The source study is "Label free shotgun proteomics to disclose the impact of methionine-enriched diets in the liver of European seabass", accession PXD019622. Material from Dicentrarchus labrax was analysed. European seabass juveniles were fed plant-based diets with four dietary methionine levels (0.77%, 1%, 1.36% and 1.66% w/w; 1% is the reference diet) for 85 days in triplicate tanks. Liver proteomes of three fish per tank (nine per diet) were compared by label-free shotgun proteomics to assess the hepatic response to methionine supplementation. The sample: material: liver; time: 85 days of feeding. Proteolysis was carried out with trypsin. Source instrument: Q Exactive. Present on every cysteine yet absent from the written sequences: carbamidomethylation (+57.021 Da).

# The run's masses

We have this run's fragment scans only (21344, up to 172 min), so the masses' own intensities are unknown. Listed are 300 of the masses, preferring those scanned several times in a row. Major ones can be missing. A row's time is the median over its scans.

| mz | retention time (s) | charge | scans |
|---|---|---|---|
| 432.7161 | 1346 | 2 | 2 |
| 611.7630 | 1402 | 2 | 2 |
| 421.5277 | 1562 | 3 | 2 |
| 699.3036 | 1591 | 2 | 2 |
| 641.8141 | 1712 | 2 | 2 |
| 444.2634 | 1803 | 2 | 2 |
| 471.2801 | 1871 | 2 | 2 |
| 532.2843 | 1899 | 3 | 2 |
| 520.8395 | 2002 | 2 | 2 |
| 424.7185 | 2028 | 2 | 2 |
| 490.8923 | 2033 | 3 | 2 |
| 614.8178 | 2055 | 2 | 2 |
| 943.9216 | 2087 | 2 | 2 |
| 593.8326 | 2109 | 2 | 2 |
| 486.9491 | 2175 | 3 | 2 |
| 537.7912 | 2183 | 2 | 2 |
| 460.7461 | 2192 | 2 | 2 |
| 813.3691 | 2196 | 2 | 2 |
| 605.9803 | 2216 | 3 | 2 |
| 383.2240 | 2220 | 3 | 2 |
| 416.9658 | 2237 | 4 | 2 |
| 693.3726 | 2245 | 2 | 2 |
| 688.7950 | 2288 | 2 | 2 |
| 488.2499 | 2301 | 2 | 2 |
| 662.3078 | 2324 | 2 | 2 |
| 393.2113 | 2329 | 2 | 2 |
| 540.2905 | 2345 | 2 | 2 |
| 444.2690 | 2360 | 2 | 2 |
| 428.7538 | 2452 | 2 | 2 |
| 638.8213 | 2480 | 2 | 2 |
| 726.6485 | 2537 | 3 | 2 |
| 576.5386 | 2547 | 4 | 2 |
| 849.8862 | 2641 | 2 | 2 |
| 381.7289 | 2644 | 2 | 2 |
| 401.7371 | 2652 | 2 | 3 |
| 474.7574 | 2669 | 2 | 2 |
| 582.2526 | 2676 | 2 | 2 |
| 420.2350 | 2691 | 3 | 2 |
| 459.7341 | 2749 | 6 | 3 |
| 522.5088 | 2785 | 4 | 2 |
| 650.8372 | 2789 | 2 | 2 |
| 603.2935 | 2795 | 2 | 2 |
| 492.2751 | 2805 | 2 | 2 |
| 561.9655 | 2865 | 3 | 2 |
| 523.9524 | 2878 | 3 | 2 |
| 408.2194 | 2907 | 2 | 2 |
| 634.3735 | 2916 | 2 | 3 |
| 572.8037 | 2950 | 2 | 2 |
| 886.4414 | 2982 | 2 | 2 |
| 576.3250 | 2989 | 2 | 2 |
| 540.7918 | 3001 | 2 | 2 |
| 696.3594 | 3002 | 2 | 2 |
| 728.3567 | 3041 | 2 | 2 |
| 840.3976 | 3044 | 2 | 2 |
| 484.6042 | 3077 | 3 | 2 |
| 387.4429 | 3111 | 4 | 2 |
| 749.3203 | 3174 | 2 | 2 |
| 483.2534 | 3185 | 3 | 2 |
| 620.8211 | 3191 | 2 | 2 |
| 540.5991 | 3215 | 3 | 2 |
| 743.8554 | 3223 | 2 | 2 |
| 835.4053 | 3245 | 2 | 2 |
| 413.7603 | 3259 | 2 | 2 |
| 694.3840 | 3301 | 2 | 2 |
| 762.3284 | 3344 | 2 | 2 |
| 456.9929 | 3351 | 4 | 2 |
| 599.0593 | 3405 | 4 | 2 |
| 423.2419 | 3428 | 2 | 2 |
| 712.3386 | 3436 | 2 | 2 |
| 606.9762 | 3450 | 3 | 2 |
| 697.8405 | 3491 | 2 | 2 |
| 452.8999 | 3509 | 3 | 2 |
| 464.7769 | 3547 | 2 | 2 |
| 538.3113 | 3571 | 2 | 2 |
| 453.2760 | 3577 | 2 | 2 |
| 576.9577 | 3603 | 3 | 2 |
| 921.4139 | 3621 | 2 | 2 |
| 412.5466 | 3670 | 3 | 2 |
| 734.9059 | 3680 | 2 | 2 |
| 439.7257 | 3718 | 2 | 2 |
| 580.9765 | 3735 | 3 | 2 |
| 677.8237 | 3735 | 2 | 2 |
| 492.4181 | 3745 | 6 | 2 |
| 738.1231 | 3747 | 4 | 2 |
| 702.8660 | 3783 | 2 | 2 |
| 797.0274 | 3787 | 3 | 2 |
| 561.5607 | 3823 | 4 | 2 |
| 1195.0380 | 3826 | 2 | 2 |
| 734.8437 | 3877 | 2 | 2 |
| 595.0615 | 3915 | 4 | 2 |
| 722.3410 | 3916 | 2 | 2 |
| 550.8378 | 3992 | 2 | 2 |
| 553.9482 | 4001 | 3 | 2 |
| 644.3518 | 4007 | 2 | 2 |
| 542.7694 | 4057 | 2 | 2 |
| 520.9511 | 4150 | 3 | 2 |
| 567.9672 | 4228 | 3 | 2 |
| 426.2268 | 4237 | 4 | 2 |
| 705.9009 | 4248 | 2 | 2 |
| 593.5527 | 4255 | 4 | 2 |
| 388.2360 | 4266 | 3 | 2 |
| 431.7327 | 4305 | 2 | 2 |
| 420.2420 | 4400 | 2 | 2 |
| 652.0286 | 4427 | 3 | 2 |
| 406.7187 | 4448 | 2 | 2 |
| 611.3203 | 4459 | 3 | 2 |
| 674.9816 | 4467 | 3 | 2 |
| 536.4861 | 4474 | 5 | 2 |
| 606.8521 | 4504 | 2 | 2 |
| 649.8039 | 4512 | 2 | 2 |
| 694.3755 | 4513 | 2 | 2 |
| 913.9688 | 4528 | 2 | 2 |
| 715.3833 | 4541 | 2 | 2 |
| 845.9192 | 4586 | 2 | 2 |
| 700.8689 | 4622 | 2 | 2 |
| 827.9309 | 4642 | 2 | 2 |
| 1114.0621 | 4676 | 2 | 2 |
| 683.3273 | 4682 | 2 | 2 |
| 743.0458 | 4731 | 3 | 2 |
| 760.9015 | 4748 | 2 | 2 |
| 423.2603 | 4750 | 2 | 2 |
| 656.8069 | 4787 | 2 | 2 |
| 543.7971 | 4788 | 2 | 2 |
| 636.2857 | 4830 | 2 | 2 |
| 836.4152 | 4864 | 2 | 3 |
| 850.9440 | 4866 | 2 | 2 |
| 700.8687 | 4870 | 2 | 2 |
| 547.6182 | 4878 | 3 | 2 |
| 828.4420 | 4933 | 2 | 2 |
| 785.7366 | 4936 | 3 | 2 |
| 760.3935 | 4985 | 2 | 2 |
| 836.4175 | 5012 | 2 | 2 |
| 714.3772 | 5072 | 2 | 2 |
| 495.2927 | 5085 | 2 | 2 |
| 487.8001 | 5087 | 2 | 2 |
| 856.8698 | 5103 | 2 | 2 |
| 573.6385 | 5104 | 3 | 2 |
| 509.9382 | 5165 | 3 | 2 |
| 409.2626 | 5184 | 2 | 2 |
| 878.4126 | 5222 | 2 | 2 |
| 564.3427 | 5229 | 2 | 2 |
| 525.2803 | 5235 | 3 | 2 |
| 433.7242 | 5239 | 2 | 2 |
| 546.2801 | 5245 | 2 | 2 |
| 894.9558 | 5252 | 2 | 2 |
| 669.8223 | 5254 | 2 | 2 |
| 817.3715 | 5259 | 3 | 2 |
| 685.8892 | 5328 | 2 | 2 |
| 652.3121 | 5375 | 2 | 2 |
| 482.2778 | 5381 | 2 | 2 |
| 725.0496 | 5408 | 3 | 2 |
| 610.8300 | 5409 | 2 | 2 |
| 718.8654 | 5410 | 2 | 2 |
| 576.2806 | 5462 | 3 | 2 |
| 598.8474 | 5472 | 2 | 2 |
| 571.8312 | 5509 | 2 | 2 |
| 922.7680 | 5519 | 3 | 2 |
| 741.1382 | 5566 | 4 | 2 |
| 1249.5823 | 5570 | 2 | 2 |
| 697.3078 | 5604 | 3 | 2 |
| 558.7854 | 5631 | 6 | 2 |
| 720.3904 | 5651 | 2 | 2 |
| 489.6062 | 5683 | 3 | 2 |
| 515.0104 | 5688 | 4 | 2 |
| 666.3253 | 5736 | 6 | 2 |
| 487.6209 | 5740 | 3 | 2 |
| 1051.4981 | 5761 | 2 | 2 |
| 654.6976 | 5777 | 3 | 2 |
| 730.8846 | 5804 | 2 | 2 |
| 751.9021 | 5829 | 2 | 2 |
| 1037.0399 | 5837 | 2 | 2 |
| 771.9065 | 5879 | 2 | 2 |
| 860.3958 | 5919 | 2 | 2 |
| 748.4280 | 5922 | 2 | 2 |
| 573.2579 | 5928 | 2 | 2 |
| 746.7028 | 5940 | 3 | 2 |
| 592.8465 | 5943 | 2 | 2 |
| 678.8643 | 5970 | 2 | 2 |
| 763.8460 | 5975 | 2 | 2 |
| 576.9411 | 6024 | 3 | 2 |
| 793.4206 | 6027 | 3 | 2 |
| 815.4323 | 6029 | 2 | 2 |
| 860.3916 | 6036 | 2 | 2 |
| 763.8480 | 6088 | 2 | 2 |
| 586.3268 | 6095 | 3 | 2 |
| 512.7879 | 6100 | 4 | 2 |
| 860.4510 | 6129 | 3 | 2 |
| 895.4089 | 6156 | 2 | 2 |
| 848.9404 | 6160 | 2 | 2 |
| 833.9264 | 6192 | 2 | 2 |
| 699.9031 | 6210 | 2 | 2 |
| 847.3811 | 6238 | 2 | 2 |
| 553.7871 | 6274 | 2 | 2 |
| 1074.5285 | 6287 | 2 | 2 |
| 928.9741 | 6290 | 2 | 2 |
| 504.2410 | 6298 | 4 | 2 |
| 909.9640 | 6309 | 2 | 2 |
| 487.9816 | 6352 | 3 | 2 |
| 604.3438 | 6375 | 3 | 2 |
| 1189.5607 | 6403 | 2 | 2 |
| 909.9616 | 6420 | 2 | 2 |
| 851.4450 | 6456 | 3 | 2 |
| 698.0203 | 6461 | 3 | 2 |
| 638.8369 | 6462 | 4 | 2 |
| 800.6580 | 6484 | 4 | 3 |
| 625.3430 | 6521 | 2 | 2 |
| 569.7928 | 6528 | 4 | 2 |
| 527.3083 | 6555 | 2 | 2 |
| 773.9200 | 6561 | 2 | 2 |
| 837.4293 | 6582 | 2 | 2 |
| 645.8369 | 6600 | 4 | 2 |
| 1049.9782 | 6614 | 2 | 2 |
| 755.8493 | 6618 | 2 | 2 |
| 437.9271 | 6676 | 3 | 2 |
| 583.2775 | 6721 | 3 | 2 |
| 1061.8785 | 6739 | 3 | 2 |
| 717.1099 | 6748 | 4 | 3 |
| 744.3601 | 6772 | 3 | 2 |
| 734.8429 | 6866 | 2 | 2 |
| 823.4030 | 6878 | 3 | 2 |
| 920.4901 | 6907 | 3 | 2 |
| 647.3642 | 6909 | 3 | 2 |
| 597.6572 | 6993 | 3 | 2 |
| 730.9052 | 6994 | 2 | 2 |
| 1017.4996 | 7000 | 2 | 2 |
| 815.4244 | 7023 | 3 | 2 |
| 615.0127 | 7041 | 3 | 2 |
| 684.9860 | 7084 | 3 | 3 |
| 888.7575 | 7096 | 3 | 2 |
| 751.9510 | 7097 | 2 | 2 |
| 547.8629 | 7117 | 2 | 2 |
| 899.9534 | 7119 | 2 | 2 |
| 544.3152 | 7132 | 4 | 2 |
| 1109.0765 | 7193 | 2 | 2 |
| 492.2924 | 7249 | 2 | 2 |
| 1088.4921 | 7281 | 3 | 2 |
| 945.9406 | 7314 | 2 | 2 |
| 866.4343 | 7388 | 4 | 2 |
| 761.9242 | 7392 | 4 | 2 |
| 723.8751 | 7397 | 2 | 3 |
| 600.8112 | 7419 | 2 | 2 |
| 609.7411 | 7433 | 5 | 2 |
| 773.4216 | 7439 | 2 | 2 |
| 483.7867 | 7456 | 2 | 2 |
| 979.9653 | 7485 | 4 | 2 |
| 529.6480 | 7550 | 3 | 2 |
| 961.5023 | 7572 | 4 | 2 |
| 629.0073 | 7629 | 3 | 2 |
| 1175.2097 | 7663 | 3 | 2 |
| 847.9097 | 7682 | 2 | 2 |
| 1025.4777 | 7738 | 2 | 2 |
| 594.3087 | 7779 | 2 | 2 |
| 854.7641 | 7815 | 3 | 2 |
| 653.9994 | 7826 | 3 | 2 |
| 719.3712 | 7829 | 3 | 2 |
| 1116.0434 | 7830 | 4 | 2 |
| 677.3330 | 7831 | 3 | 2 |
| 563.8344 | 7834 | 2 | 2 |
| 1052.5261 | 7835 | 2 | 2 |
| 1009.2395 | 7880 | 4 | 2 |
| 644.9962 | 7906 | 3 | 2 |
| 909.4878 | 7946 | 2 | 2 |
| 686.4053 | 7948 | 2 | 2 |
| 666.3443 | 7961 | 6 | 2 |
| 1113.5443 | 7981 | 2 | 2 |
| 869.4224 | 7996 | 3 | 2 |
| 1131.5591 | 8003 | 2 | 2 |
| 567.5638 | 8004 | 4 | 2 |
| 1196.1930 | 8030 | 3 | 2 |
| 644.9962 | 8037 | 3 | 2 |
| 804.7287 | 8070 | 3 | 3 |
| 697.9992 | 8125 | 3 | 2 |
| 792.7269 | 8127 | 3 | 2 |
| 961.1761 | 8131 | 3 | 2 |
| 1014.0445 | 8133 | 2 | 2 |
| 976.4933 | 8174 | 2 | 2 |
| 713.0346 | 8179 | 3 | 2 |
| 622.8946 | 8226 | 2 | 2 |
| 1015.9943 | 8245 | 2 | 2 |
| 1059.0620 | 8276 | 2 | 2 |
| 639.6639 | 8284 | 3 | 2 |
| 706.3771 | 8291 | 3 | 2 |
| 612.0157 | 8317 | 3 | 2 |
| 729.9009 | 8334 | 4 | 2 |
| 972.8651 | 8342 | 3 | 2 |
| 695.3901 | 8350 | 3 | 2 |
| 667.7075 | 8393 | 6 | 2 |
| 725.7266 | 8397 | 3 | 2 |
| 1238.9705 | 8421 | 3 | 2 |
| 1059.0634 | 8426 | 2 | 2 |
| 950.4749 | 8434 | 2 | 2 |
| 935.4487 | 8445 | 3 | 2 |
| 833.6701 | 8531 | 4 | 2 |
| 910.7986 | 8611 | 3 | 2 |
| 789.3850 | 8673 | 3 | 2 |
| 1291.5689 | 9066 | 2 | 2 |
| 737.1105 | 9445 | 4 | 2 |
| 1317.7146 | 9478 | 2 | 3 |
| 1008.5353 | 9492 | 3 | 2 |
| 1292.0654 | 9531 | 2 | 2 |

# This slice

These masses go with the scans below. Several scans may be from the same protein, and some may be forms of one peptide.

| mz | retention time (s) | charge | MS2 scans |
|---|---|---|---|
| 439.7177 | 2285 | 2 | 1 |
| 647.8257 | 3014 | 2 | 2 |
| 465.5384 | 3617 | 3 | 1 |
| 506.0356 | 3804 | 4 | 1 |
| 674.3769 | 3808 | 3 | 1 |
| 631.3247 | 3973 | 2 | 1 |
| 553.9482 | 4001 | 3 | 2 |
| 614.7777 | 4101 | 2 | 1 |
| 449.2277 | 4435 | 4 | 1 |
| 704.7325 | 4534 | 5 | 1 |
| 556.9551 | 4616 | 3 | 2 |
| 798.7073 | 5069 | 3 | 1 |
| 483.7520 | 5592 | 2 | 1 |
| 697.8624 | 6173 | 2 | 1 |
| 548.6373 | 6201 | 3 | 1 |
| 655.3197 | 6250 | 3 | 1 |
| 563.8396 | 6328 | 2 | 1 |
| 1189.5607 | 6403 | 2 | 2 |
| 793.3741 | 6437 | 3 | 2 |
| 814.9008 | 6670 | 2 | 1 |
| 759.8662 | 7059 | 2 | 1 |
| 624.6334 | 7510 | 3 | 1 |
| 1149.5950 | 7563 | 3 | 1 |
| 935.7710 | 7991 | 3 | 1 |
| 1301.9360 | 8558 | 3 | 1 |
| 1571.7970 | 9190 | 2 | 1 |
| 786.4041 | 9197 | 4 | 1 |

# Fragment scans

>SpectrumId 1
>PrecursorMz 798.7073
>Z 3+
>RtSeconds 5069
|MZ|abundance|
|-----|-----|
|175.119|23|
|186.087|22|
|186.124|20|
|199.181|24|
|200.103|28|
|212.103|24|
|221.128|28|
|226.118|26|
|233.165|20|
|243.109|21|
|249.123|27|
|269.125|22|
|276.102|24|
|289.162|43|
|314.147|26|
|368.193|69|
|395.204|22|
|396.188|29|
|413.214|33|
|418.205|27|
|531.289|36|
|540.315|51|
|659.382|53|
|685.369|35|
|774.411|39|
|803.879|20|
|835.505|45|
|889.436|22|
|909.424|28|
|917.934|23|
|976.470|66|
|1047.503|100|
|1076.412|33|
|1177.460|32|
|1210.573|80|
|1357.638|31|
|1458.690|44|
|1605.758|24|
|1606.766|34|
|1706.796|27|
Rank 1: AGANVM[+15.9949]QTFTFYASDDKLENR, probability 99%
Source protein: Hcy-binding domain-containing protein (A0A8C4IDY6)
Peaks accounted for: 175.119 -> y1, 186.087 -> internal-AN, 200.103 -> b3, 221.128 -> internal-TF-CO, 243.109 -> internal-GAN, 249.123 -> internal-TF, 276.102 -> internal-M[+15.9949]Q, 289.162 -> y2, 314.147 -> b4, 395.204 -> b5-H2O, 396.188 -> b5-NH3, 413.214 -> b5, 418.205 -> y3, 531.289 -> y4, 659.382 -> y5, 774.411 -> y6, 889.436 -> y7, 909.424 -> y15-NH3²⁺, 917.934 -> y15²⁺, 976.470 -> y8, 1047.503 -> y9, 1210.573 -> y10, 1357.638 -> y11, 1458.690 -> y12, 1605.758 -> y13, 1606.766 -> y13 M+1, 1706.796 -> y14

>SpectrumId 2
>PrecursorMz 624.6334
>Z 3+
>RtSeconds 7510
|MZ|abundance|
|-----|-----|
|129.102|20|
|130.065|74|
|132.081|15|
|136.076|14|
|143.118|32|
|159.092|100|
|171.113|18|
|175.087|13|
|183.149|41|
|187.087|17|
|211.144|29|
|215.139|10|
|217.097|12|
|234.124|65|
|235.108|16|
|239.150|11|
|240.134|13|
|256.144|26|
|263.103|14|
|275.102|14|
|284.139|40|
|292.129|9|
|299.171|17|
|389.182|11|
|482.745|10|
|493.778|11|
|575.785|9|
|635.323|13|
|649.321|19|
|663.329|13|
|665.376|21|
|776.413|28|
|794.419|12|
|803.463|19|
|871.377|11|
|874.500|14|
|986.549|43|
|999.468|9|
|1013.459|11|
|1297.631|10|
Rank 1: GLQKPSEHSWFWPWS, probability 99%
Source protein: ATP synthase F(0) complex subunit 8 (mt-atp8, Q36362)
Peaks accounted for: 143.118 -> a2, 159.092 -> imm(W), 171.113 -> b2, 292.129 -> y2, 299.171 -> b3, 389.182 -> y3, 482.745 -> b9²⁺, 575.785 -> b10²⁺, 649.321 -> b11²⁺, 1297.631 -> b11

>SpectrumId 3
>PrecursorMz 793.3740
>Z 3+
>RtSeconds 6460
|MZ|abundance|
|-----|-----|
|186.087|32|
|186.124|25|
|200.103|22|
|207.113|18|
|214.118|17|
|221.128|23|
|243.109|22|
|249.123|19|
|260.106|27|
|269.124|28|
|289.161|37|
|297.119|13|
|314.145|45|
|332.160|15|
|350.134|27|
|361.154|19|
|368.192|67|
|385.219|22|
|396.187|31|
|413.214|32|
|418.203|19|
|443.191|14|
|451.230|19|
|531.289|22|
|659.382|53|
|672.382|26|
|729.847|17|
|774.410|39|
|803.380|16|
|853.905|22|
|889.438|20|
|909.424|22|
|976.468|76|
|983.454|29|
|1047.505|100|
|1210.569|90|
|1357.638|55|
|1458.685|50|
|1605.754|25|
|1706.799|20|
Relative to scan 1, this peptide measures about 16.00 Da lighter. Shared peaks include that scan's y7, y8, y9, y10, y11, y12, y13 and y14.
Rank 1: AGANVMQTFTFYASDDKLENR, probability 99%
Source protein: Hcy-binding domain-containing protein (A0A8C4IDY6)
Peaks accounted for: 186.087 -> internal-AN, 186.124 -> internal-NV-CO, 200.103 -> b3, 214.118 -> internal-NV, 221.128 -> internal-TF-CO, 243.109 -> internal-GAN, 249.123 -> internal-TF, 260.106 -> internal-MQ, 289.161 -> y2, 297.119 -> b4-NH3, 314.145 -> b4, 361.154 -> internal-MQT, 385.219 -> a5, 396.187 -> b5-NH3, 413.214 -> b5, 418.203 -> y3, 531.289 -> y4, 659.382 -> y5, 729.847 -> y12²⁺, 774.410 -> y6, 803.380 -> y13²⁺, 853.905 -> y14²⁺, 889.438 -> y7, 909.424 -> y15-NH3²⁺, 976.468 -> y8, 983.454 -> y16²⁺, 1047.505 -> y9, 1210.569 -> y10, 1357.638 -> y11, 1458.685 -> y12, 1605.754 -> y13, 1706.799 -> y14

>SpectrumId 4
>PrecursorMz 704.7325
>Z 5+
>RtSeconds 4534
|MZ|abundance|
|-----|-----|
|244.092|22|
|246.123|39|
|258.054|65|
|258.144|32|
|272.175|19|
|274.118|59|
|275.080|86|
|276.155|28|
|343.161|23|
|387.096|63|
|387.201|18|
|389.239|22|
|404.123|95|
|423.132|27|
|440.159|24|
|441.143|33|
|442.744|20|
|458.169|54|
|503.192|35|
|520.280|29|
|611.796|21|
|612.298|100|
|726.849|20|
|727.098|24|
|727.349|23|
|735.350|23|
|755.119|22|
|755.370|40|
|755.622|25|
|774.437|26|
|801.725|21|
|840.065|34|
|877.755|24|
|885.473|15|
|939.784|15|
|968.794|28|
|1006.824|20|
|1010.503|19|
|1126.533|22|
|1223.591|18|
Rank 1: no peptide assigned

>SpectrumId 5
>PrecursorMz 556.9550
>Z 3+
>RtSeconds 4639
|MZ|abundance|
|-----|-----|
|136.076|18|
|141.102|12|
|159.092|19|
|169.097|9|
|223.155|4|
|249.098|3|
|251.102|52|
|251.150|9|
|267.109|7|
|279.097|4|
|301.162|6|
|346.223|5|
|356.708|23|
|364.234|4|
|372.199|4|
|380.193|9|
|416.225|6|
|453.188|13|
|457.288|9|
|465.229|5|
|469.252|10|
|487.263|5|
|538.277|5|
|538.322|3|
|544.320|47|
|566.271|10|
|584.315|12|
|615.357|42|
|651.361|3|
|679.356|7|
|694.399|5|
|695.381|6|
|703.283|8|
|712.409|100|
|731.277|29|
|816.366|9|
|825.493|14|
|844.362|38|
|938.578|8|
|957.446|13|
Rank 1: DYWEHLLPASGRPK, probability 99%
Source protein: Hcy-binding domain-containing protein (A0A8C4IDY6)
Peaks accounted for: 136.076 -> imm(Y), 141.102 -> internal-PA-CO, 159.092 -> imm(W), 169.097 -> internal-PA, 223.155 -> internal-HL-CO, 249.098 -> internal-EH-H2O, 251.102 -> a2, 251.150 -> internal-HL, 267.109 -> internal-EH, 279.097 -> b2, 301.162 -> internal-SGR, 356.708 -> y7²⁺, 364.234 -> internal-HLL, 372.199 -> internal-ASGR, 380.193 -> internal-EHL, 453.188 -> internal-WEH, 457.288 -> y4, 469.252 -> internal-PASGR, 538.322 -> y10²⁺, 544.320 -> y5, 566.271 -> internal-WEHL, 615.357 -> y6, 694.399 -> y7-H2O, 695.381 -> y7-NH3, 703.283 -> a5, 712.409 -> y7, 731.277 -> b5, 816.366 -> a6, 825.493 -> y8, 844.362 -> b6, 938.578 -> y9, 957.446 -> b7

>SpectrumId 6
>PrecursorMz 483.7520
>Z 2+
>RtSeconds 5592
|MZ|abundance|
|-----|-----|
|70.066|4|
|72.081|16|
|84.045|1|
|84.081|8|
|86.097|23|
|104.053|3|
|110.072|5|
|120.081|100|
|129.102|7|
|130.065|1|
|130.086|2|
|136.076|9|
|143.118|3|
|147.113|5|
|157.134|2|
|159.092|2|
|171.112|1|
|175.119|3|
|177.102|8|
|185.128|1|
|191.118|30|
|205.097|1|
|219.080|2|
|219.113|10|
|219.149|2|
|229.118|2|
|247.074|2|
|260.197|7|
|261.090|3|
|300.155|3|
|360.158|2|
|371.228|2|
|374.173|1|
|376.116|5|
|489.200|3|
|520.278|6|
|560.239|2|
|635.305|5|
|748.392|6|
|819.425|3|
Rank 1: FALDMELK, probability 99%
Source protein: UDP-glucuronosyltransferase (LOC127351800, A0A8C4EUV5)
Peaks accounted for: 84.045 -> imm(E-H2O), 84.081 -> imm(K-NH3), 86.097 -> imm(L/I), 104.053 -> imm(M), 120.081 -> imm(F), 129.102 -> y1-H2O, 130.086 -> y1-NH3, 147.113 -> y1, 157.134 -> internal-AL-CO, 185.128 -> internal-AL, 191.118 -> a2, 219.080 -> internal-DM-CO, 219.113 -> b2, 229.118 -> internal-LD, 247.074 -> internal-DM, 260.197 -> y2, 261.090 -> internal-ME, 300.155 -> internal-ALD, 360.158 -> internal-LDM, 371.228 -> y3-H2O, 374.173 -> internal-MEL, 376.116 -> internal-DME, 489.200 -> internal-LDME, 520.278 -> y4, 635.305 -> y5, 748.392 -> y6, 819.425 -> y7

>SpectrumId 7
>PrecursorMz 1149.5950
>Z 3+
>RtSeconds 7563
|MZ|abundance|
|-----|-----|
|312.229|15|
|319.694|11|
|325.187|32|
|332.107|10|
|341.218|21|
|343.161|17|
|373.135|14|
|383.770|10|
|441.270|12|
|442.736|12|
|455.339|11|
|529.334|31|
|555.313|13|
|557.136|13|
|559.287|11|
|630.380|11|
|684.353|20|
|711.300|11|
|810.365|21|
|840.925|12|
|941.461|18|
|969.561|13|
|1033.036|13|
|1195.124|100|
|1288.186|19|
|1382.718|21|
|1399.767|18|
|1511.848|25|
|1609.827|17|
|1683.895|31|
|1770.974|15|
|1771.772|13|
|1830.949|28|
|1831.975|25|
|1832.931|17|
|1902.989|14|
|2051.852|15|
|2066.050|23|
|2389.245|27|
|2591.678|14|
Rank 1: IVVGADESTSVPNIYAFGDISEGRPELTPTAIK, probability 90%
Source protein: thioredoxin-disulfide reductase (NADPH) (txnrd2.2, A0A8C4ICR0)
Peaks accounted for: 312.229 -> b3, 325.187 -> internal-PNI, 332.107 -> internal-DES, 343.161 -> internal-VGAD, 373.135 -> internal-GADE, 529.334 -> y5, 555.313 -> b6, 559.287 -> internal-PNIYA, 630.380 -> y6, 684.353 -> b7, 941.461 -> b10-H2O, 969.561 -> y9, 1033.036 -> y19²⁺, 1195.124 -> y22²⁺, 1288.186 -> y24²⁺, 1382.718 -> b14, 1511.848 -> y14, 1683.895 -> y16, 1830.949 -> y17, 2389.245 -> y22

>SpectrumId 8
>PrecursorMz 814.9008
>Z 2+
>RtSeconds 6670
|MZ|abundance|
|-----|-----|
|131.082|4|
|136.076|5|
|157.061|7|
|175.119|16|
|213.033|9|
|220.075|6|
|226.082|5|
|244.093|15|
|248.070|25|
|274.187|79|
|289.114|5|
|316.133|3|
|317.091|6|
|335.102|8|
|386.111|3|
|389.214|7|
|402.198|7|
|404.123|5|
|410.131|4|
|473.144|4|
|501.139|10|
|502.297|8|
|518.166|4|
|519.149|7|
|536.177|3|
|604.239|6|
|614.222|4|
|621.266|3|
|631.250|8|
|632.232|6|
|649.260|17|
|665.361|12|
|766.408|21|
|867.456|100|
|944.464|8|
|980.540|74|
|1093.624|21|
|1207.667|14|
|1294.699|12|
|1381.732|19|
Rank 1: SCSSNLITTYLDVR, probability 99%
Source protein: Retinol dehydrogenase 3 (LOC127378845, A0A8C4HDH0)
Peaks accounted for: 136.076 -> imm(Y), 175.119 -> y1, 220.075 -> a2, 248.070 -> b2, 274.187 -> y2, 289.114 -> internal-SSN, 317.091 -> b3-H2O, 335.102 -> b3, 389.214 -> y3, 402.198 -> internal-SSNL, 404.123 -> b4-H2O, 502.297 -> y4, 518.166 -> b5-H2O, 519.149 -> b5-NH3, 536.177 -> b5, 621.266 -> a6, 631.250 -> b6-H2O, 632.232 -> b6-NH3, 649.260 -> b6, 665.361 -> y5, 766.408 -> y6, 867.456 -> y7, 980.540 -> y8, 1093.624 -> y9, 1207.667 -> y10, 1294.699 -> y11, 1381.732 -> y12

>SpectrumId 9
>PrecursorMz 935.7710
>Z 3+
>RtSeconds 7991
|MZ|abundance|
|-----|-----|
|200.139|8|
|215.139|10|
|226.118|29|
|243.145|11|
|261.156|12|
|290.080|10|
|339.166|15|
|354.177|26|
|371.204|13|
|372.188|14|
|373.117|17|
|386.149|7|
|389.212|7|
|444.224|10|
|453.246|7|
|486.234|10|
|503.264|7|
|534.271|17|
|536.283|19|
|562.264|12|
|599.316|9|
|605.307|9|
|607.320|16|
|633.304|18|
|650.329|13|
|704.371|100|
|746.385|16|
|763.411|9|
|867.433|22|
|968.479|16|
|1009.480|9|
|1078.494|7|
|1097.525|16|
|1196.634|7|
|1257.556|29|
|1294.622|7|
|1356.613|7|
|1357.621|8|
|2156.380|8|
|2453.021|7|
Rank 1: FFGNLAIMDSPQQVCETYPAFQNK, probability 99%
Source protein: 26S proteasome non-ATPase regulatory subunit 5 (A0A8C4DE72)
Peaks accounted for: 226.118 -> internal-PQ, 243.145 -> y2-H2O, 261.156 -> y2, 290.080 -> internal-CE, 354.177 -> internal-PQQ, 371.204 -> y3-H2O, 372.188 -> y3-NH3, 389.212 -> y3, 444.224 -> internal-PAFQ, 453.246 -> internal-PQQV, 536.283 -> y4, 562.264 -> b5-NH3, 607.320 -> y5, 633.304 -> b6-NH3, 650.329 -> b6, 704.371 -> y6, 746.385 -> b7-NH3, 763.411 -> b7, 867.433 -> y7, 968.479 -> y8, 1009.480 -> b9, 1078.494 -> y18²⁺, 1097.525 -> y9, 1257.556 -> y10, 1356.613 -> y11, 1357.621 -> y11 M+1

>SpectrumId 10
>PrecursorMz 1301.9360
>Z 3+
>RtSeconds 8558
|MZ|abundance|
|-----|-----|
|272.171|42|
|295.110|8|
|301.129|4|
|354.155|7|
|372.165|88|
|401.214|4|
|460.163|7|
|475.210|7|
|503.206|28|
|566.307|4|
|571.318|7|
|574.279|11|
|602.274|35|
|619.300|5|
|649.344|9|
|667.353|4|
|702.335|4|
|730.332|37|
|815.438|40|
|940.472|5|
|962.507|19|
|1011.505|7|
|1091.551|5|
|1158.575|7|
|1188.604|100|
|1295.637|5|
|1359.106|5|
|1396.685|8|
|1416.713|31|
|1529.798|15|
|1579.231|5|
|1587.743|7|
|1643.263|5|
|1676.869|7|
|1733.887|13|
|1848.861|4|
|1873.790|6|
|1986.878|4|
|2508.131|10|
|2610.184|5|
Rank 1: AHYMVQPLAFHTPDCNCQGFIDLPEFPFGLEPR, probability 99%
Source protein: Hcy-binding domain-containing protein (A0A8C4IDY6)
Peaks accounted for: 272.171 -> y2, 295.110 -> internal-YM, 301.129 -> internal-HY, 354.155 -> b3-H2O, 372.165 -> b3, 401.214 -> y3, 460.163 -> internal-NCQG, 475.210 -> a4, 503.206 -> b4, 566.307 -> internal-PLAFH, 571.318 -> y5, 574.279 -> a5, 602.274 -> b5, 667.353 -> internal-PLAFHT, 702.335 -> a6, 730.332 -> b6, 815.438 -> y7, 940.472 -> b8, 962.507 -> y8, 1011.505 -> b9, 1091.551 -> y9, 1158.575 -> b10, 1188.604 -> y10, 1295.637 -> b11, 1396.685 -> b12, 1416.713 -> y12, 1529.798 -> y13, 1579.231 -> y27-NH3²⁺, 1587.743 -> y27²⁺, 1643.263 -> y28-NH3²⁺, 1676.869 -> y14, 1733.887 -> y15, 2508.131 -> y21

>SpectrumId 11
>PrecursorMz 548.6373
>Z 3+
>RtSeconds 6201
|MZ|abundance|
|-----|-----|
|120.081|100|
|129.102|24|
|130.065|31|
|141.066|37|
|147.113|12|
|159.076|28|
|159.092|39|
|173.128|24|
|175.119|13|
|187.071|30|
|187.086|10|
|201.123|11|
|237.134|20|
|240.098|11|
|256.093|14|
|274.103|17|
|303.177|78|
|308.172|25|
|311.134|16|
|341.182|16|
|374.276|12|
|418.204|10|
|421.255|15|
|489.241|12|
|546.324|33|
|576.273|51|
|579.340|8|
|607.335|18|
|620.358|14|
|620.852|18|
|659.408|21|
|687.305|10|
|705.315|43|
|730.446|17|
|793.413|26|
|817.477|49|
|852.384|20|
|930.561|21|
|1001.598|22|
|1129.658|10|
Rank 1: ADSLQQALSALGDKVK, probability 99%
Source protein: Alanine--tRNA ligase (AARS, A0A8P4G209)
Peaks accounted for: 129.102 -> y1-H2O, 147.113 -> y1, 159.076 -> a2, 187.071 -> b2, 256.093 -> b3-H2O, 274.103 -> b3, 374.276 -> y3, 546.324 -> y5, 620.358 -> y12-H2O²⁺, 620.852 -> y12-NH3²⁺, 659.408 -> y6, 730.446 -> y7, 817.477 -> y8, 930.561 -> y9, 1001.598 -> y10, 1129.658 -> y11
Probably co-isolated: VHALWWFESADQR (3+, m/z 548.94): 175.119 -> y1, 237.134 -> b2, 303.177 -> y2, 308.172 -> b3, 418.204 -> y3, 421.255 -> b4, 489.241 -> y4, 576.273 -> y5, 607.335 -> b5, 705.315 -> y6, 793.413 -> b6, 852.384 -> y7

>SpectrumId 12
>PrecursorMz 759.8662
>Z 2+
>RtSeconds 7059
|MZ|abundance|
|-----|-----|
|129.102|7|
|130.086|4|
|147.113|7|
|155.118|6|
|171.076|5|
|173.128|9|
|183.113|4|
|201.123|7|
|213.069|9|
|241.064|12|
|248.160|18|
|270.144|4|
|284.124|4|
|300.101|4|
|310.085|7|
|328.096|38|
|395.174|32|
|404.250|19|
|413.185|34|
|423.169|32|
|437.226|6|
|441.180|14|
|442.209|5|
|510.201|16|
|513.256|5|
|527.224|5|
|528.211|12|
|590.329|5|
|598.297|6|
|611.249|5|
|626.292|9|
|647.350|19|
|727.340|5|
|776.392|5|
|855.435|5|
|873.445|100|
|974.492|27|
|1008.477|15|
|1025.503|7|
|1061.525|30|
Rank 1: CPSLSTPEGWGVTK, probability 99%
Source protein: Hcy-binding domain-containing protein (A0A8C4IDY6)
Peaks accounted for: 129.102 -> y1-H2O, 130.086 -> y1-NH3, 147.113 -> y1, 173.128 -> internal-SL-CO, 183.113 -> internal-SL-H2O, 201.123 -> internal-SL, 248.160 -> y2, 284.124 -> internal-PEG, 404.250 -> y4, 437.226 -> y8²⁺, 527.224 -> b5-H2O, 590.329 -> y5, 626.292 -> internal-PEGWGV, 647.350 -> y6, 776.392 -> y7, 855.435 -> y8-H2O, 873.445 -> y8, 974.492 -> y9, 1061.525 -> y10

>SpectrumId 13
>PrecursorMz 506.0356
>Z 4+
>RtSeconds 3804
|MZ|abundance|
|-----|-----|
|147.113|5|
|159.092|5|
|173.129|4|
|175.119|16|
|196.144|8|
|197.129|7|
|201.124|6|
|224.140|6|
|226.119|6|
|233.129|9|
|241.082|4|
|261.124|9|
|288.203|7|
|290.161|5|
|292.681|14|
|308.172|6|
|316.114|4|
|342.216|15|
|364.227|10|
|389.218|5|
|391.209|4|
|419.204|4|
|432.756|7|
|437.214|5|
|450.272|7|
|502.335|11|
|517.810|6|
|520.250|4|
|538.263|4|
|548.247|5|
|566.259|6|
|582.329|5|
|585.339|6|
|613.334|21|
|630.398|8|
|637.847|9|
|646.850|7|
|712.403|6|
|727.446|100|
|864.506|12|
Rank 1: QLKPYVEEGLHPQTIIR, probability 99%
Source protein: T-complex protein 1 subunit eta (cct7, A0A8P4K0K2)
Peaks accounted for: 175.119 -> y1, 224.140 -> b2-H2O, 226.119 -> internal-PQ, 233.129 -> internal-PY-CO, 261.124 -> internal-PY, 288.203 -> y2, 308.172 -> internal-GLH, 316.114 -> internal-EEG, 364.227 -> y6²⁺, 389.218 -> internal-KPY, 432.756 -> y7²⁺, 437.214 -> internal-EGLH, 450.272 -> b4-NH3, 502.335 -> y4, 517.810 -> y9²⁺, 582.329 -> y10²⁺, 613.334 -> b5-NH3, 630.398 -> y5, 637.847 -> y11-H2O²⁺, 646.850 -> y11²⁺, 712.403 -> b6-NH3, 727.446 -> y6, 864.506 -> y7

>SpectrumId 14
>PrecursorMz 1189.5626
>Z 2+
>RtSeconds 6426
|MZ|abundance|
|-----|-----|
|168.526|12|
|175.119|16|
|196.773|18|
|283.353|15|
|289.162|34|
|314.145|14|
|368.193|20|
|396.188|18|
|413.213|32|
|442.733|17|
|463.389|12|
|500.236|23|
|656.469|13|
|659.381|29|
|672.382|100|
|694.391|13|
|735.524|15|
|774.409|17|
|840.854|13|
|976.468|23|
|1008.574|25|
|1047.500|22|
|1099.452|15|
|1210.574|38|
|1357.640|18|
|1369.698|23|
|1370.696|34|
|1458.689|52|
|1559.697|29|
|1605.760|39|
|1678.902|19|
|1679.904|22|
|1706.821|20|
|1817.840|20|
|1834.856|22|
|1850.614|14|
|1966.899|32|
The same neutral mass as scan 3, in a different charge state. Recurring here: scan 3's y6, y8, y9, y10, y11, y12, y13 and y14.
Rank 1: AGANVMQTFTFYASDDKLENR, probability 99%
Source protein: Hcy-binding domain-containing protein (A0A8C4IDY6)
Peaks accounted for: 175.119 -> y1, 289.162 -> y2, 314.145 -> b4, 396.188 -> b5-NH3, 413.213 -> b5, 659.381 -> y5, 774.409 -> y6, 976.468 -> y8, 1047.500 -> y9, 1210.574 -> y10, 1357.640 -> y11, 1458.689 -> y12, 1605.760 -> y13, 1706.821 -> y14, 1817.840 -> y15-NH3, 1834.856 -> y15

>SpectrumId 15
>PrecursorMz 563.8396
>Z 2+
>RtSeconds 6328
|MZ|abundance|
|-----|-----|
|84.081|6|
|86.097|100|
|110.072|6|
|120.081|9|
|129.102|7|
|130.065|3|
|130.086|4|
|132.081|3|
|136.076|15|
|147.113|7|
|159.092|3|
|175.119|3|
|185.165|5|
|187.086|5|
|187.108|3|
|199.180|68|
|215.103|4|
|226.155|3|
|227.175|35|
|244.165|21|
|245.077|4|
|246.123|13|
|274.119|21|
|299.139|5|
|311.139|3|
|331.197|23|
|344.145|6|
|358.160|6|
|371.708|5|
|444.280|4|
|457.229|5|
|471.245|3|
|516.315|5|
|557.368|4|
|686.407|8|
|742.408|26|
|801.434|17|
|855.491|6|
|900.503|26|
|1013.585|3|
Rank 1: LLVDELISPK, probability 99%
Source protein: Phosphorylase b kinase regulatory subunit (phkb, A0A8C4F8E3)
Peaks accounted for: 84.081 -> imm(K-NH3), 86.097 -> imm(L/I), 129.102 -> y1-H2O, 130.086 -> y1-NH3, 147.113 -> y1, 187.108 -> internal-VD-CO, 199.180 -> a2, 215.103 -> internal-VD, 226.155 -> y2-H2O, 227.175 -> b2, 244.165 -> y2, 245.077 -> internal-DE, 331.197 -> y3, 344.145 -> internal-VDE, 358.160 -> internal-DEL, 444.280 -> y4, 457.229 -> internal-LVDE, 471.245 -> internal-DELI, 557.368 -> y5, 686.407 -> y6, 801.434 -> y7, 900.503 -> y8, 1013.585 -> y9

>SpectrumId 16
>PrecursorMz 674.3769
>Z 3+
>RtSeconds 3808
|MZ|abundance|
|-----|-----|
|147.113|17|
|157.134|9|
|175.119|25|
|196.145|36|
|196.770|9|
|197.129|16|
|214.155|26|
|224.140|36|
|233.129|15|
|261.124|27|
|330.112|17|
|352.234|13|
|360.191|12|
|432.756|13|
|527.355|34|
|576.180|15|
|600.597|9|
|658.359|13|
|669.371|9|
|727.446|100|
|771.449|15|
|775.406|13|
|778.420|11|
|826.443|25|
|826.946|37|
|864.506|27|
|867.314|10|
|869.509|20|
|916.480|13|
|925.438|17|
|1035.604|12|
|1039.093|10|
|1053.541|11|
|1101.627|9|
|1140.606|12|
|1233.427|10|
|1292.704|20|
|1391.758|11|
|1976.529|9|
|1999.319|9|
Same neutral mass as scan 13, in a different charge state and at about the same time. The peaks in common include that scan's y1, y6, y7 and y7²⁺.
Rank 1: QLKPYVEEGLHPQTIIR, probability 90%
Source protein: T-complex protein 1 subunit eta (cct7, A0A8P4K0K2)
Peaks accounted for: 175.119 -> y1, 214.155 -> a2, 224.140 -> b2-H2O, 233.129 -> internal-PY-CO, 261.124 -> internal-PY, 352.234 -> b3-H2O, 360.191 -> internal-PYV, 432.756 -> y7²⁺, 727.446 -> y6, 826.443 -> y14²⁺, 826.946 -> y14²⁺ M+1, 864.506 -> y7, 1292.704 -> y11

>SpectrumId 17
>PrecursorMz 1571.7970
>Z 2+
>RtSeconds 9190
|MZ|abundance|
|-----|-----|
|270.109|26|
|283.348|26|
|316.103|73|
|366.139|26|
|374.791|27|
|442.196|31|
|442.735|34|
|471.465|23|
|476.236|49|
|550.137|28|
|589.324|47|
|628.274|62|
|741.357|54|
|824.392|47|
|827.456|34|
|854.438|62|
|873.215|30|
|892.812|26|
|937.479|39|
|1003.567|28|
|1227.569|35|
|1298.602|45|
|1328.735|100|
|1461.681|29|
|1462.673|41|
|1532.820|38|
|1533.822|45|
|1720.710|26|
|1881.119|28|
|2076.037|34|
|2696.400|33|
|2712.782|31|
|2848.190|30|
Rank 1: TIPGDTAWLLYDTYGFPLDLTSLIAEEK, probability 60%
Source protein: Alanine--tRNA ligase (AARS, A0A8P4G209), if the peptide is right
Peaks accounted for: 270.109 -> internal-PGD, 442.196 -> internal-PGDTA, 476.236 -> y4, 589.324 -> y5, 628.274 -> internal-PGDTAW, 824.392 -> b8-H2O, 937.479 -> b9-H2O, 1003.567 -> y9, 1328.735 -> y12, 1532.820 -> y14, 1533.822 -> y14 M+1

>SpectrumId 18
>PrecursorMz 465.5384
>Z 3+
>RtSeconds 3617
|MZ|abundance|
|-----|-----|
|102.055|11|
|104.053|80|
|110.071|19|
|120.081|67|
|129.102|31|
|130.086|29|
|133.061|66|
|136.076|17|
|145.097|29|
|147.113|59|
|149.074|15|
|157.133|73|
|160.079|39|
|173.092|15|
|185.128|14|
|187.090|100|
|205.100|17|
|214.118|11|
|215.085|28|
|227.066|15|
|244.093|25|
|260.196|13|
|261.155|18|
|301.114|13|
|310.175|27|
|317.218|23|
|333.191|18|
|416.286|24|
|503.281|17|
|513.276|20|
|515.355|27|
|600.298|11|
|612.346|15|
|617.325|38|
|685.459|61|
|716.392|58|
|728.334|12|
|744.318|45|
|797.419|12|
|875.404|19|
Rank 1: MTASEFEEHWK, probability 90%
Source protein: Histamine N-methyltransferase (LOC127366032, A0A8C4HZB9)
Peaks accounted for: 102.055 -> imm(E), 104.053 -> imm(M), 110.071 -> imm(H), 120.081 -> imm(F), 129.102 -> y1-H2O, 130.086 -> y1-NH3, 147.113 -> y1, 205.100 -> a2, 215.085 -> b2-H2O, 333.191 -> y2, 728.334 -> y5, 875.404 -> y6
Probably co-isolated: DQGIVVGIK (2+, m/z 464.78): 244.093 -> b2, 260.196 -> y2, 301.114 -> b3, 317.218 -> y3, 416.286 -> y4, 515.355 -> y5, 685.459 -> y7

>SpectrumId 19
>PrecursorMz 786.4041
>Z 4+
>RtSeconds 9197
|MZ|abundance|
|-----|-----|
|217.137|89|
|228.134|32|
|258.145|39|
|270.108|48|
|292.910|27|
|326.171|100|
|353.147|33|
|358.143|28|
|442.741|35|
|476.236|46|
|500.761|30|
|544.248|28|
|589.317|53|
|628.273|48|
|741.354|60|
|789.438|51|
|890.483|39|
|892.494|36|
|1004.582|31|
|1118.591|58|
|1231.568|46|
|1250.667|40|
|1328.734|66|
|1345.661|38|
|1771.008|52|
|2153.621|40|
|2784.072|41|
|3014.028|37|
Rank 1: TIPGDTAWLLYDTYGFPLDLTSLIAEEK, probability 60%
Source protein: Alanine--tRNA ligase (AARS, A0A8P4G209), if the peptide is right
Peaks accounted for: 258.145 -> y2-H2O, 270.108 -> internal-PGD, 326.171 -> internal-PLD, 476.236 -> y4, 589.317 -> y5, 628.273 -> internal-PGDTAW, 789.438 -> y7, 890.483 -> y8, 1118.591 -> y10, 1328.734 -> y12

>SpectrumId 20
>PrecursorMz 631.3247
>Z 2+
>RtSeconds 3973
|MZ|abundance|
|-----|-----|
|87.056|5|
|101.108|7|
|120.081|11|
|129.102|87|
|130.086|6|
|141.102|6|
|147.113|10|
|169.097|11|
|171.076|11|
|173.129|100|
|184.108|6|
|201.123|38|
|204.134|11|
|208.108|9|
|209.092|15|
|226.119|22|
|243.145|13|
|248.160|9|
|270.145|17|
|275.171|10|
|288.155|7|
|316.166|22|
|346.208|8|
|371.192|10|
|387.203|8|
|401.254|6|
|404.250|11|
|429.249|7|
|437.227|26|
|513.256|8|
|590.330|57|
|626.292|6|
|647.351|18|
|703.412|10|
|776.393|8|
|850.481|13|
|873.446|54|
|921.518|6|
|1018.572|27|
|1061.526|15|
Relative to scan 12, this peptide measures about 257.08 Da lighter. Recurring here: scan 12's y2, y4, y5, y6, y7, y8, y8²⁺ and y10.
Rank 1: SLSTPEGWGVTK, probability 99%
Source protein: Hcy-binding domain-containing protein (A0A8C4IDY6)
Peaks accounted for: 101.108 -> imm(K), 129.102 -> y1-H2O, 130.086 -> y1-NH3, 147.113 -> y1, 173.129 -> a2, 201.123 -> b2, 248.160 -> y2, 270.145 -> b3-H2O, 288.155 -> b3, 371.192 -> b4-H2O, 404.250 -> y4, 437.227 -> y8²⁺, 590.330 -> y5, 626.292 -> internal-PEGWGV, 647.351 -> y6, 776.393 -> y7, 873.446 -> y8, 1061.526 -> y10

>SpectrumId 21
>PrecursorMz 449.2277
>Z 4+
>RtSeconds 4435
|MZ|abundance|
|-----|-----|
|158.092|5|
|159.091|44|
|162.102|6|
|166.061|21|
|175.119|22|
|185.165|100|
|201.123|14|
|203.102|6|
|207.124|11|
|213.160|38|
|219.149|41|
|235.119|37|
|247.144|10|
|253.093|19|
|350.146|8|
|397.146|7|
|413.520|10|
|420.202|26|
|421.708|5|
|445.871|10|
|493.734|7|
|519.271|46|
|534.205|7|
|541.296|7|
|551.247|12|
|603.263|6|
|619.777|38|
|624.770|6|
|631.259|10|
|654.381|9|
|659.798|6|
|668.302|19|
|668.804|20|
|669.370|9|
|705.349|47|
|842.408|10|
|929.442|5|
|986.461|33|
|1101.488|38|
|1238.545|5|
Rank 1: VLVFPHDGSHWVNMR, probability 99%
Source protein: UDP-glucuronosyltransferase (LOC127351800, A0A8C4EUV5)
Peaks accounted for: 158.092 -> y1-NH3, 159.091 -> imm(W), 175.119 -> y1, 185.165 -> a2, 207.124 -> internal-PH-CO, 213.160 -> b2, 219.149 -> internal-VF-CO, 235.119 -> internal-PH, 247.144 -> internal-VF, 253.093 -> internal-HD, 350.146 -> internal-PHD, 397.146 -> internal-HDGS, 413.520 -> y10³⁺, 420.202 -> y3, 421.708 -> y6²⁺, 445.871 -> y11³⁺, 493.734 -> y8²⁺, 519.271 -> y4, 551.247 -> y9²⁺, 619.777 -> y10²⁺, 631.259 -> internal-PHDGSH, 668.302 -> y11²⁺, 668.804 -> y11²⁺ M+1, 705.349 -> y5, 842.408 -> y6, 929.442 -> y7, 986.461 -> y8, 1101.488 -> y9, 1238.545 -> y10

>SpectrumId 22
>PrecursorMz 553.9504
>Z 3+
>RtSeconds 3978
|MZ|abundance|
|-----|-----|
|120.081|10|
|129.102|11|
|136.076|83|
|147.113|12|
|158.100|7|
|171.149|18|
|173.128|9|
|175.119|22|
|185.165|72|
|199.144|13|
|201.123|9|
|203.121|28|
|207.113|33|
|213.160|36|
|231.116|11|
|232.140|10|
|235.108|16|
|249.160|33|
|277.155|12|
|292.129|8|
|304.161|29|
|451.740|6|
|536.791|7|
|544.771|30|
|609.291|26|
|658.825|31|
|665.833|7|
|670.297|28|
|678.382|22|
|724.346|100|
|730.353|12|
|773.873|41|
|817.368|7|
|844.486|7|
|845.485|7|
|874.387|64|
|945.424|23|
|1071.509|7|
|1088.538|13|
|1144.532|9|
Rank 1: LVMVEGELERAEER, probability 99%
Source protein: Tropomyosin alpha-3 chain (LOC127372349, A0A8P4G915)
Peaks accounted for: 175.119 -> y1, 185.165 -> a2, 203.121 -> internal-VM-CO, 213.160 -> b2, 231.116 -> internal-VM, 304.161 -> y2, 451.740 -> y7²⁺, 544.771 -> y9²⁺, 609.291 -> y10²⁺, 658.825 -> y11²⁺, 724.346 -> y12²⁺, 773.873 -> y13²⁺, 1071.509 -> y9-NH3, 1088.538 -> y9
Probably co-isolated: YAGFSTCFR (2+, m/z 554.75): 235.108 -> b2, 292.129 -> b3, 670.297 -> y5, 817.368 -> y6, 874.387 -> y7, 945.424 -> y8

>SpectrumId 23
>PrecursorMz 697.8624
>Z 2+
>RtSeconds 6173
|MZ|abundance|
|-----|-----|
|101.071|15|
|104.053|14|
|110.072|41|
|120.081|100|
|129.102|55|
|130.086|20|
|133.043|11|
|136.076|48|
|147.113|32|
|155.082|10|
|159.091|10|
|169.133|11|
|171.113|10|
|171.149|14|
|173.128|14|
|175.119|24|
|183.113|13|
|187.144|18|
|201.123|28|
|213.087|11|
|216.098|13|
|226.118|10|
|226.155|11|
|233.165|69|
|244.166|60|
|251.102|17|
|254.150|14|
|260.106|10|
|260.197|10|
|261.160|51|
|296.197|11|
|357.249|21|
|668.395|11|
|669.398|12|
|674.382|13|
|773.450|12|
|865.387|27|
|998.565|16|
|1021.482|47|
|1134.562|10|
Rank 1: FLIGVCDQAMLK, probability 90%
Source protein: Bifunctional coenzyme A synthase (COASY, E6ZHF6)
Peaks accounted for: 101.071 -> imm(Q), 104.053 -> imm(M), 120.081 -> imm(F), 129.102 -> y1-H2O, 130.086 -> y1-NH3, 133.043 -> imm(C(cam)), 147.113 -> y1, 171.113 -> internal-IG, 233.165 -> a2, 260.106 -> internal-VC, 260.197 -> y2, 261.160 -> b2, 865.387 -> y7, 1021.482 -> y9, 1134.562 -> y10

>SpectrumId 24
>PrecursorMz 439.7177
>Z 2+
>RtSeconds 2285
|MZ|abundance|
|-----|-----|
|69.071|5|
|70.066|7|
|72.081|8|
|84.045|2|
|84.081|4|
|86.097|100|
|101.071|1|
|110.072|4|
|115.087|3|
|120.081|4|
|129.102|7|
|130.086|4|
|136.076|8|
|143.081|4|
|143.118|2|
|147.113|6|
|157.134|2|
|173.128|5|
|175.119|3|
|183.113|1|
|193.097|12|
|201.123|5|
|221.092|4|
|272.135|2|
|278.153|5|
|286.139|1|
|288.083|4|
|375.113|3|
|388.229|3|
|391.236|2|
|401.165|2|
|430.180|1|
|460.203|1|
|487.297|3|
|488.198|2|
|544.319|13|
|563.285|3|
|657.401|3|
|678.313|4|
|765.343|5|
Rank 1: ISDGDLMK, probability 99%
Source protein: Retinol dehydrogenase 3 (LOC127378845, A0A8C4HDH0)
Peaks accounted for: 84.081 -> imm(K-NH3), 86.097 -> imm(L/I), 129.102 -> y1-H2O, 130.086 -> y1-NH3, 147.113 -> y1, 173.128 -> a2, 183.113 -> b2-H2O, 201.123 -> b2, 278.153 -> y2, 286.139 -> internal-GDL, 288.083 -> internal-DGD, 375.113 -> internal-SDGD, 391.236 -> y3, 401.165 -> internal-DGDL, 460.203 -> a5, 488.198 -> b5, 563.285 -> y5, 678.313 -> y6, 765.343 -> y7

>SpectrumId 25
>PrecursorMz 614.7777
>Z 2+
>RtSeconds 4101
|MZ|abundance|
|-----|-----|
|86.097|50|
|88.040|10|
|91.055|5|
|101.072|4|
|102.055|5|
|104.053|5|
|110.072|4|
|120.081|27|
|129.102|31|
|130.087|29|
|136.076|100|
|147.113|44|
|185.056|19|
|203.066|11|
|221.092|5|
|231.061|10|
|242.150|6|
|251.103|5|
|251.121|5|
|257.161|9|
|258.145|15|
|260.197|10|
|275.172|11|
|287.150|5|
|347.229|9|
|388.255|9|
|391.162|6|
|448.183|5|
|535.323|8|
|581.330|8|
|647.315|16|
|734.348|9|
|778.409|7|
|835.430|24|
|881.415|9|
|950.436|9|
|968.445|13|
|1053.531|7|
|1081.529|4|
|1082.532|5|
Rank 1: DDYGNEFLQK, probability 99%
Source protein: Retinol dehydrogenase 3 (LOC127378845, A0A8C4HDH0)
Peaks accounted for: 86.097 -> imm(L/I), 88.040 -> a1, 101.072 -> imm(Q), 102.055 -> imm(E), 120.081 -> imm(F), 129.102 -> y1-H2O, 130.087 -> y1-NH3, 136.076 -> imm(Y), 147.113 -> y1, 203.066 -> a2, 221.092 -> internal-YG, 231.061 -> b2, 242.150 -> internal-LQ, 257.161 -> y2-H2O, 258.145 -> y2-NH3, 275.172 -> y2, 388.255 -> y3, 391.162 -> internal-NEF, 448.183 -> internal-GNEF, 535.323 -> y4, 778.409 -> y6, 835.430 -> y7

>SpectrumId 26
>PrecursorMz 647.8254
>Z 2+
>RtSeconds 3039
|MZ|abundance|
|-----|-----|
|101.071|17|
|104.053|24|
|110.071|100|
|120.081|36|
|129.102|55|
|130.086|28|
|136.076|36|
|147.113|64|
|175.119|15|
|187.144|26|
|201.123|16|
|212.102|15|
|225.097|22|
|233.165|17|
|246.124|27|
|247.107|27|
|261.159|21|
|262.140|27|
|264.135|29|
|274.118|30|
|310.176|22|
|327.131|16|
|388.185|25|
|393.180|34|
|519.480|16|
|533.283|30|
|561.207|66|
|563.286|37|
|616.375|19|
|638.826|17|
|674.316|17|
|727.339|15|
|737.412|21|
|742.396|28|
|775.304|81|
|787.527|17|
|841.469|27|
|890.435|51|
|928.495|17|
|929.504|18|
Rank 1: QYLAQQGIMDK, probability 99%
Source protein: 26S proteasome non-ATPase regulatory subunit 5 (A0A8C4DE72)
Peaks accounted for: 101.071 -> a1, 104.053 -> imm(M), 129.102 -> y1-H2O, 130.086 -> y1-NH3, 136.076 -> imm(Y), 147.113 -> y1, 262.140 -> y2, 264.135 -> a2, 274.118 -> b2-H2O, 388.185 -> b3-NH3, 393.180 -> y3, 563.286 -> y5, 638.826 -> precursor-H2O²⁺, 674.316 -> y6-NH3, 890.435 -> y8

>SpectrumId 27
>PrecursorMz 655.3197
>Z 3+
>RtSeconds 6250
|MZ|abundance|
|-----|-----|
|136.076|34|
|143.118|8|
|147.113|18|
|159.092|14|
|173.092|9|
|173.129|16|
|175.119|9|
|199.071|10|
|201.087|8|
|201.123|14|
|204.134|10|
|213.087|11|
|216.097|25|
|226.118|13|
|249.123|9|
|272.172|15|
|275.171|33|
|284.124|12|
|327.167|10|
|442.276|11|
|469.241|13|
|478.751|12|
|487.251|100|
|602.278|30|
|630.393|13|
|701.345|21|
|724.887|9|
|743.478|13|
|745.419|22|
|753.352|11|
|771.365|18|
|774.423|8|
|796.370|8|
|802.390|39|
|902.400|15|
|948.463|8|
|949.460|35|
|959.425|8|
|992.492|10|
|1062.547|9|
Rank 1: SQSPQTAAMLFTVDPDAGK, probability 99%
Source protein: Alanine--tRNA ligase (AARS, A0A8P4G209)
Peaks accounted for: 147.113 -> y1, 173.092 -> internal-TA, 173.129 -> internal-TV-CO, 199.071 -> b2-NH3, 201.123 -> internal-TV, 204.134 -> y2, 213.087 -> internal-DP, 216.097 -> b2, 226.118 -> internal-PQ, 249.123 -> internal-FT, 275.171 -> y3, 284.124 -> internal-PDA, 327.167 -> internal-PQT, 469.241 -> y5-H2O, 487.251 -> y5, 602.278 -> y6, 701.345 -> y7, 753.352 -> b8-H2O, 771.365 -> b8, 802.390 -> y8, 902.400 -> b9, 949.460 -> y9, 1062.547 -> y10

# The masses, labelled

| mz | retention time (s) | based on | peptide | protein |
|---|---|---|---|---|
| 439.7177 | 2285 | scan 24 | ISDGDLMK | Retinol dehydrogenase 3 (A0A8C4HDH0) |
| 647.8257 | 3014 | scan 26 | QYLAQQGIMDK | 26S proteasome non-ATPase regulatory subunit 5 (A0A8C4DE72) |
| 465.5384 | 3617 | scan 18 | MTASEFEEHWK | Histamine N-methyltransferase (A0A8C4HZB9) |
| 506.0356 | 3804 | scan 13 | QLKPYVEEGLHPQTIIR | cct7 |
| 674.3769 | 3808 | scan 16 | QLKPYVEEGLHPQTIIR | cct7 |
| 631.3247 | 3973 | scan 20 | SLSTPEGWGVTK | Hcy-binding domain-containing protein (A0A8C4IDY6) |
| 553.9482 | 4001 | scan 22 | LVMVEGELERAEER | Tropomyosin alpha-3 chain (A0A8P4G915) |
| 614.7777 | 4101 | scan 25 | DDYGNEFLQK | Retinol dehydrogenase 3 (A0A8C4HDH0) |
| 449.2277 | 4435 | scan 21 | VLVFPHDGSHWVNMR | UDP-glucuronosyltransferase (A0A8C4EUV5) |
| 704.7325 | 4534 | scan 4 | unknown | - |
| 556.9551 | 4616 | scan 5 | DYWEHLLPASGRPK | Hcy-binding domain-containing protein (A0A8C4IDY6) |
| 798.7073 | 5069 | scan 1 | AGANVM[+15.9949]QTFTFYASDDKLENR | Hcy-binding domain-containing protein (A0A8C4IDY6) |
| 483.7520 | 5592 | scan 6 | FALDMELK | UDP-glucuronosyltransferase (A0A8C4EUV5) |
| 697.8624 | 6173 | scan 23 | FLIGVCDQAMLK | COASY |
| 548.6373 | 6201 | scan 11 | ADSLQQALSALGDKVK | AARS |
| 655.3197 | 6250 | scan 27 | SQSPQTAAMLFTVDPDAGK | AARS |
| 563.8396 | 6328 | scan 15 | LLVDELISPK | phkb |
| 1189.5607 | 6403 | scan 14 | AGANVMQTFTFYASDDKLENR | Hcy-binding domain-containing protein (A0A8C4IDY6) |
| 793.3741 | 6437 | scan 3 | AGANVMQTFTFYASDDKLENR | Hcy-binding domain-containing protein (A0A8C4IDY6) |
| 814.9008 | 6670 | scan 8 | SCSSNLITTYLDVR | Retinol dehydrogenase 3 (A0A8C4HDH0) |
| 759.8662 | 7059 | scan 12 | CPSLSTPEGWGVTK | Hcy-binding domain-containing protein (A0A8C4IDY6) |
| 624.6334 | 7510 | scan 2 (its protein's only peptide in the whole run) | GLQKPSEHSWFWPWS | mt-atp8 (rests on one peptide) |
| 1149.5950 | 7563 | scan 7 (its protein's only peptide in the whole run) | IVVGADESTSVPNIYAFGDISEGRPELTPTAIK | txnrd2.2 (rests on one peptide) |
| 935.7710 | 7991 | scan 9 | FFGNLAIMDSPQQVCETYPAFQNK | 26S proteasome non-ATPase regulatory subunit 5 (A0A8C4DE72) |
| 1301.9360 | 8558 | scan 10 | AHYMVQPLAFHTPDCNCQGFIDLPEFPFGLEPR | Hcy-binding domain-containing protein (A0A8C4IDY6) |
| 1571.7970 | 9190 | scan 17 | TIPGDTAWLLYDTYGFPLDLTSLIAEEK (uncertain) | AARS, if the peptide is right |
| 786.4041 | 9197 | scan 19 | TIPGDTAWLLYDTYGFPLDLTSLIAEEK (uncertain) | AARS, if the peptide is right |

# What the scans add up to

- Scans 1, 3, 5, 10, 12, 14 and 20: 5 peptides of Hcy-binding domain-containing protein (A0A8C4IDY6). These scans cover residues 61-81, 235-267 and 343-370 of its 401 residues.
- Scans 6 and 21: 2 peptides of UDP-glucuronosyltransferase (LOC127351800, A0A8C4EUV5). These scans cover residues 24-38 and 106-113 of its 530 residues.
- Scans 8, 24 and 25: 3 peptides of Retinol dehydrogenase 3 (LOC127378845, A0A8C4HDH0). These scans cover residues 72-85, 236-245 and 257-264 of its 319 residues.
- Scans 9 and 26: 2 peptides of 26S proteasome non-ATPase regulatory subunit 5 (A0A8C4DE72). These scans cover residues 247-257 and 281-304 of its 505 residues.
- Scans 11 and 27: 2 peptides of Alanine--tRNA ligase (AARS, A0A8P4G209). These scans cover residues 767-782 and 886-904 of its 972 residues. Scans 17 and 19 may belong here too.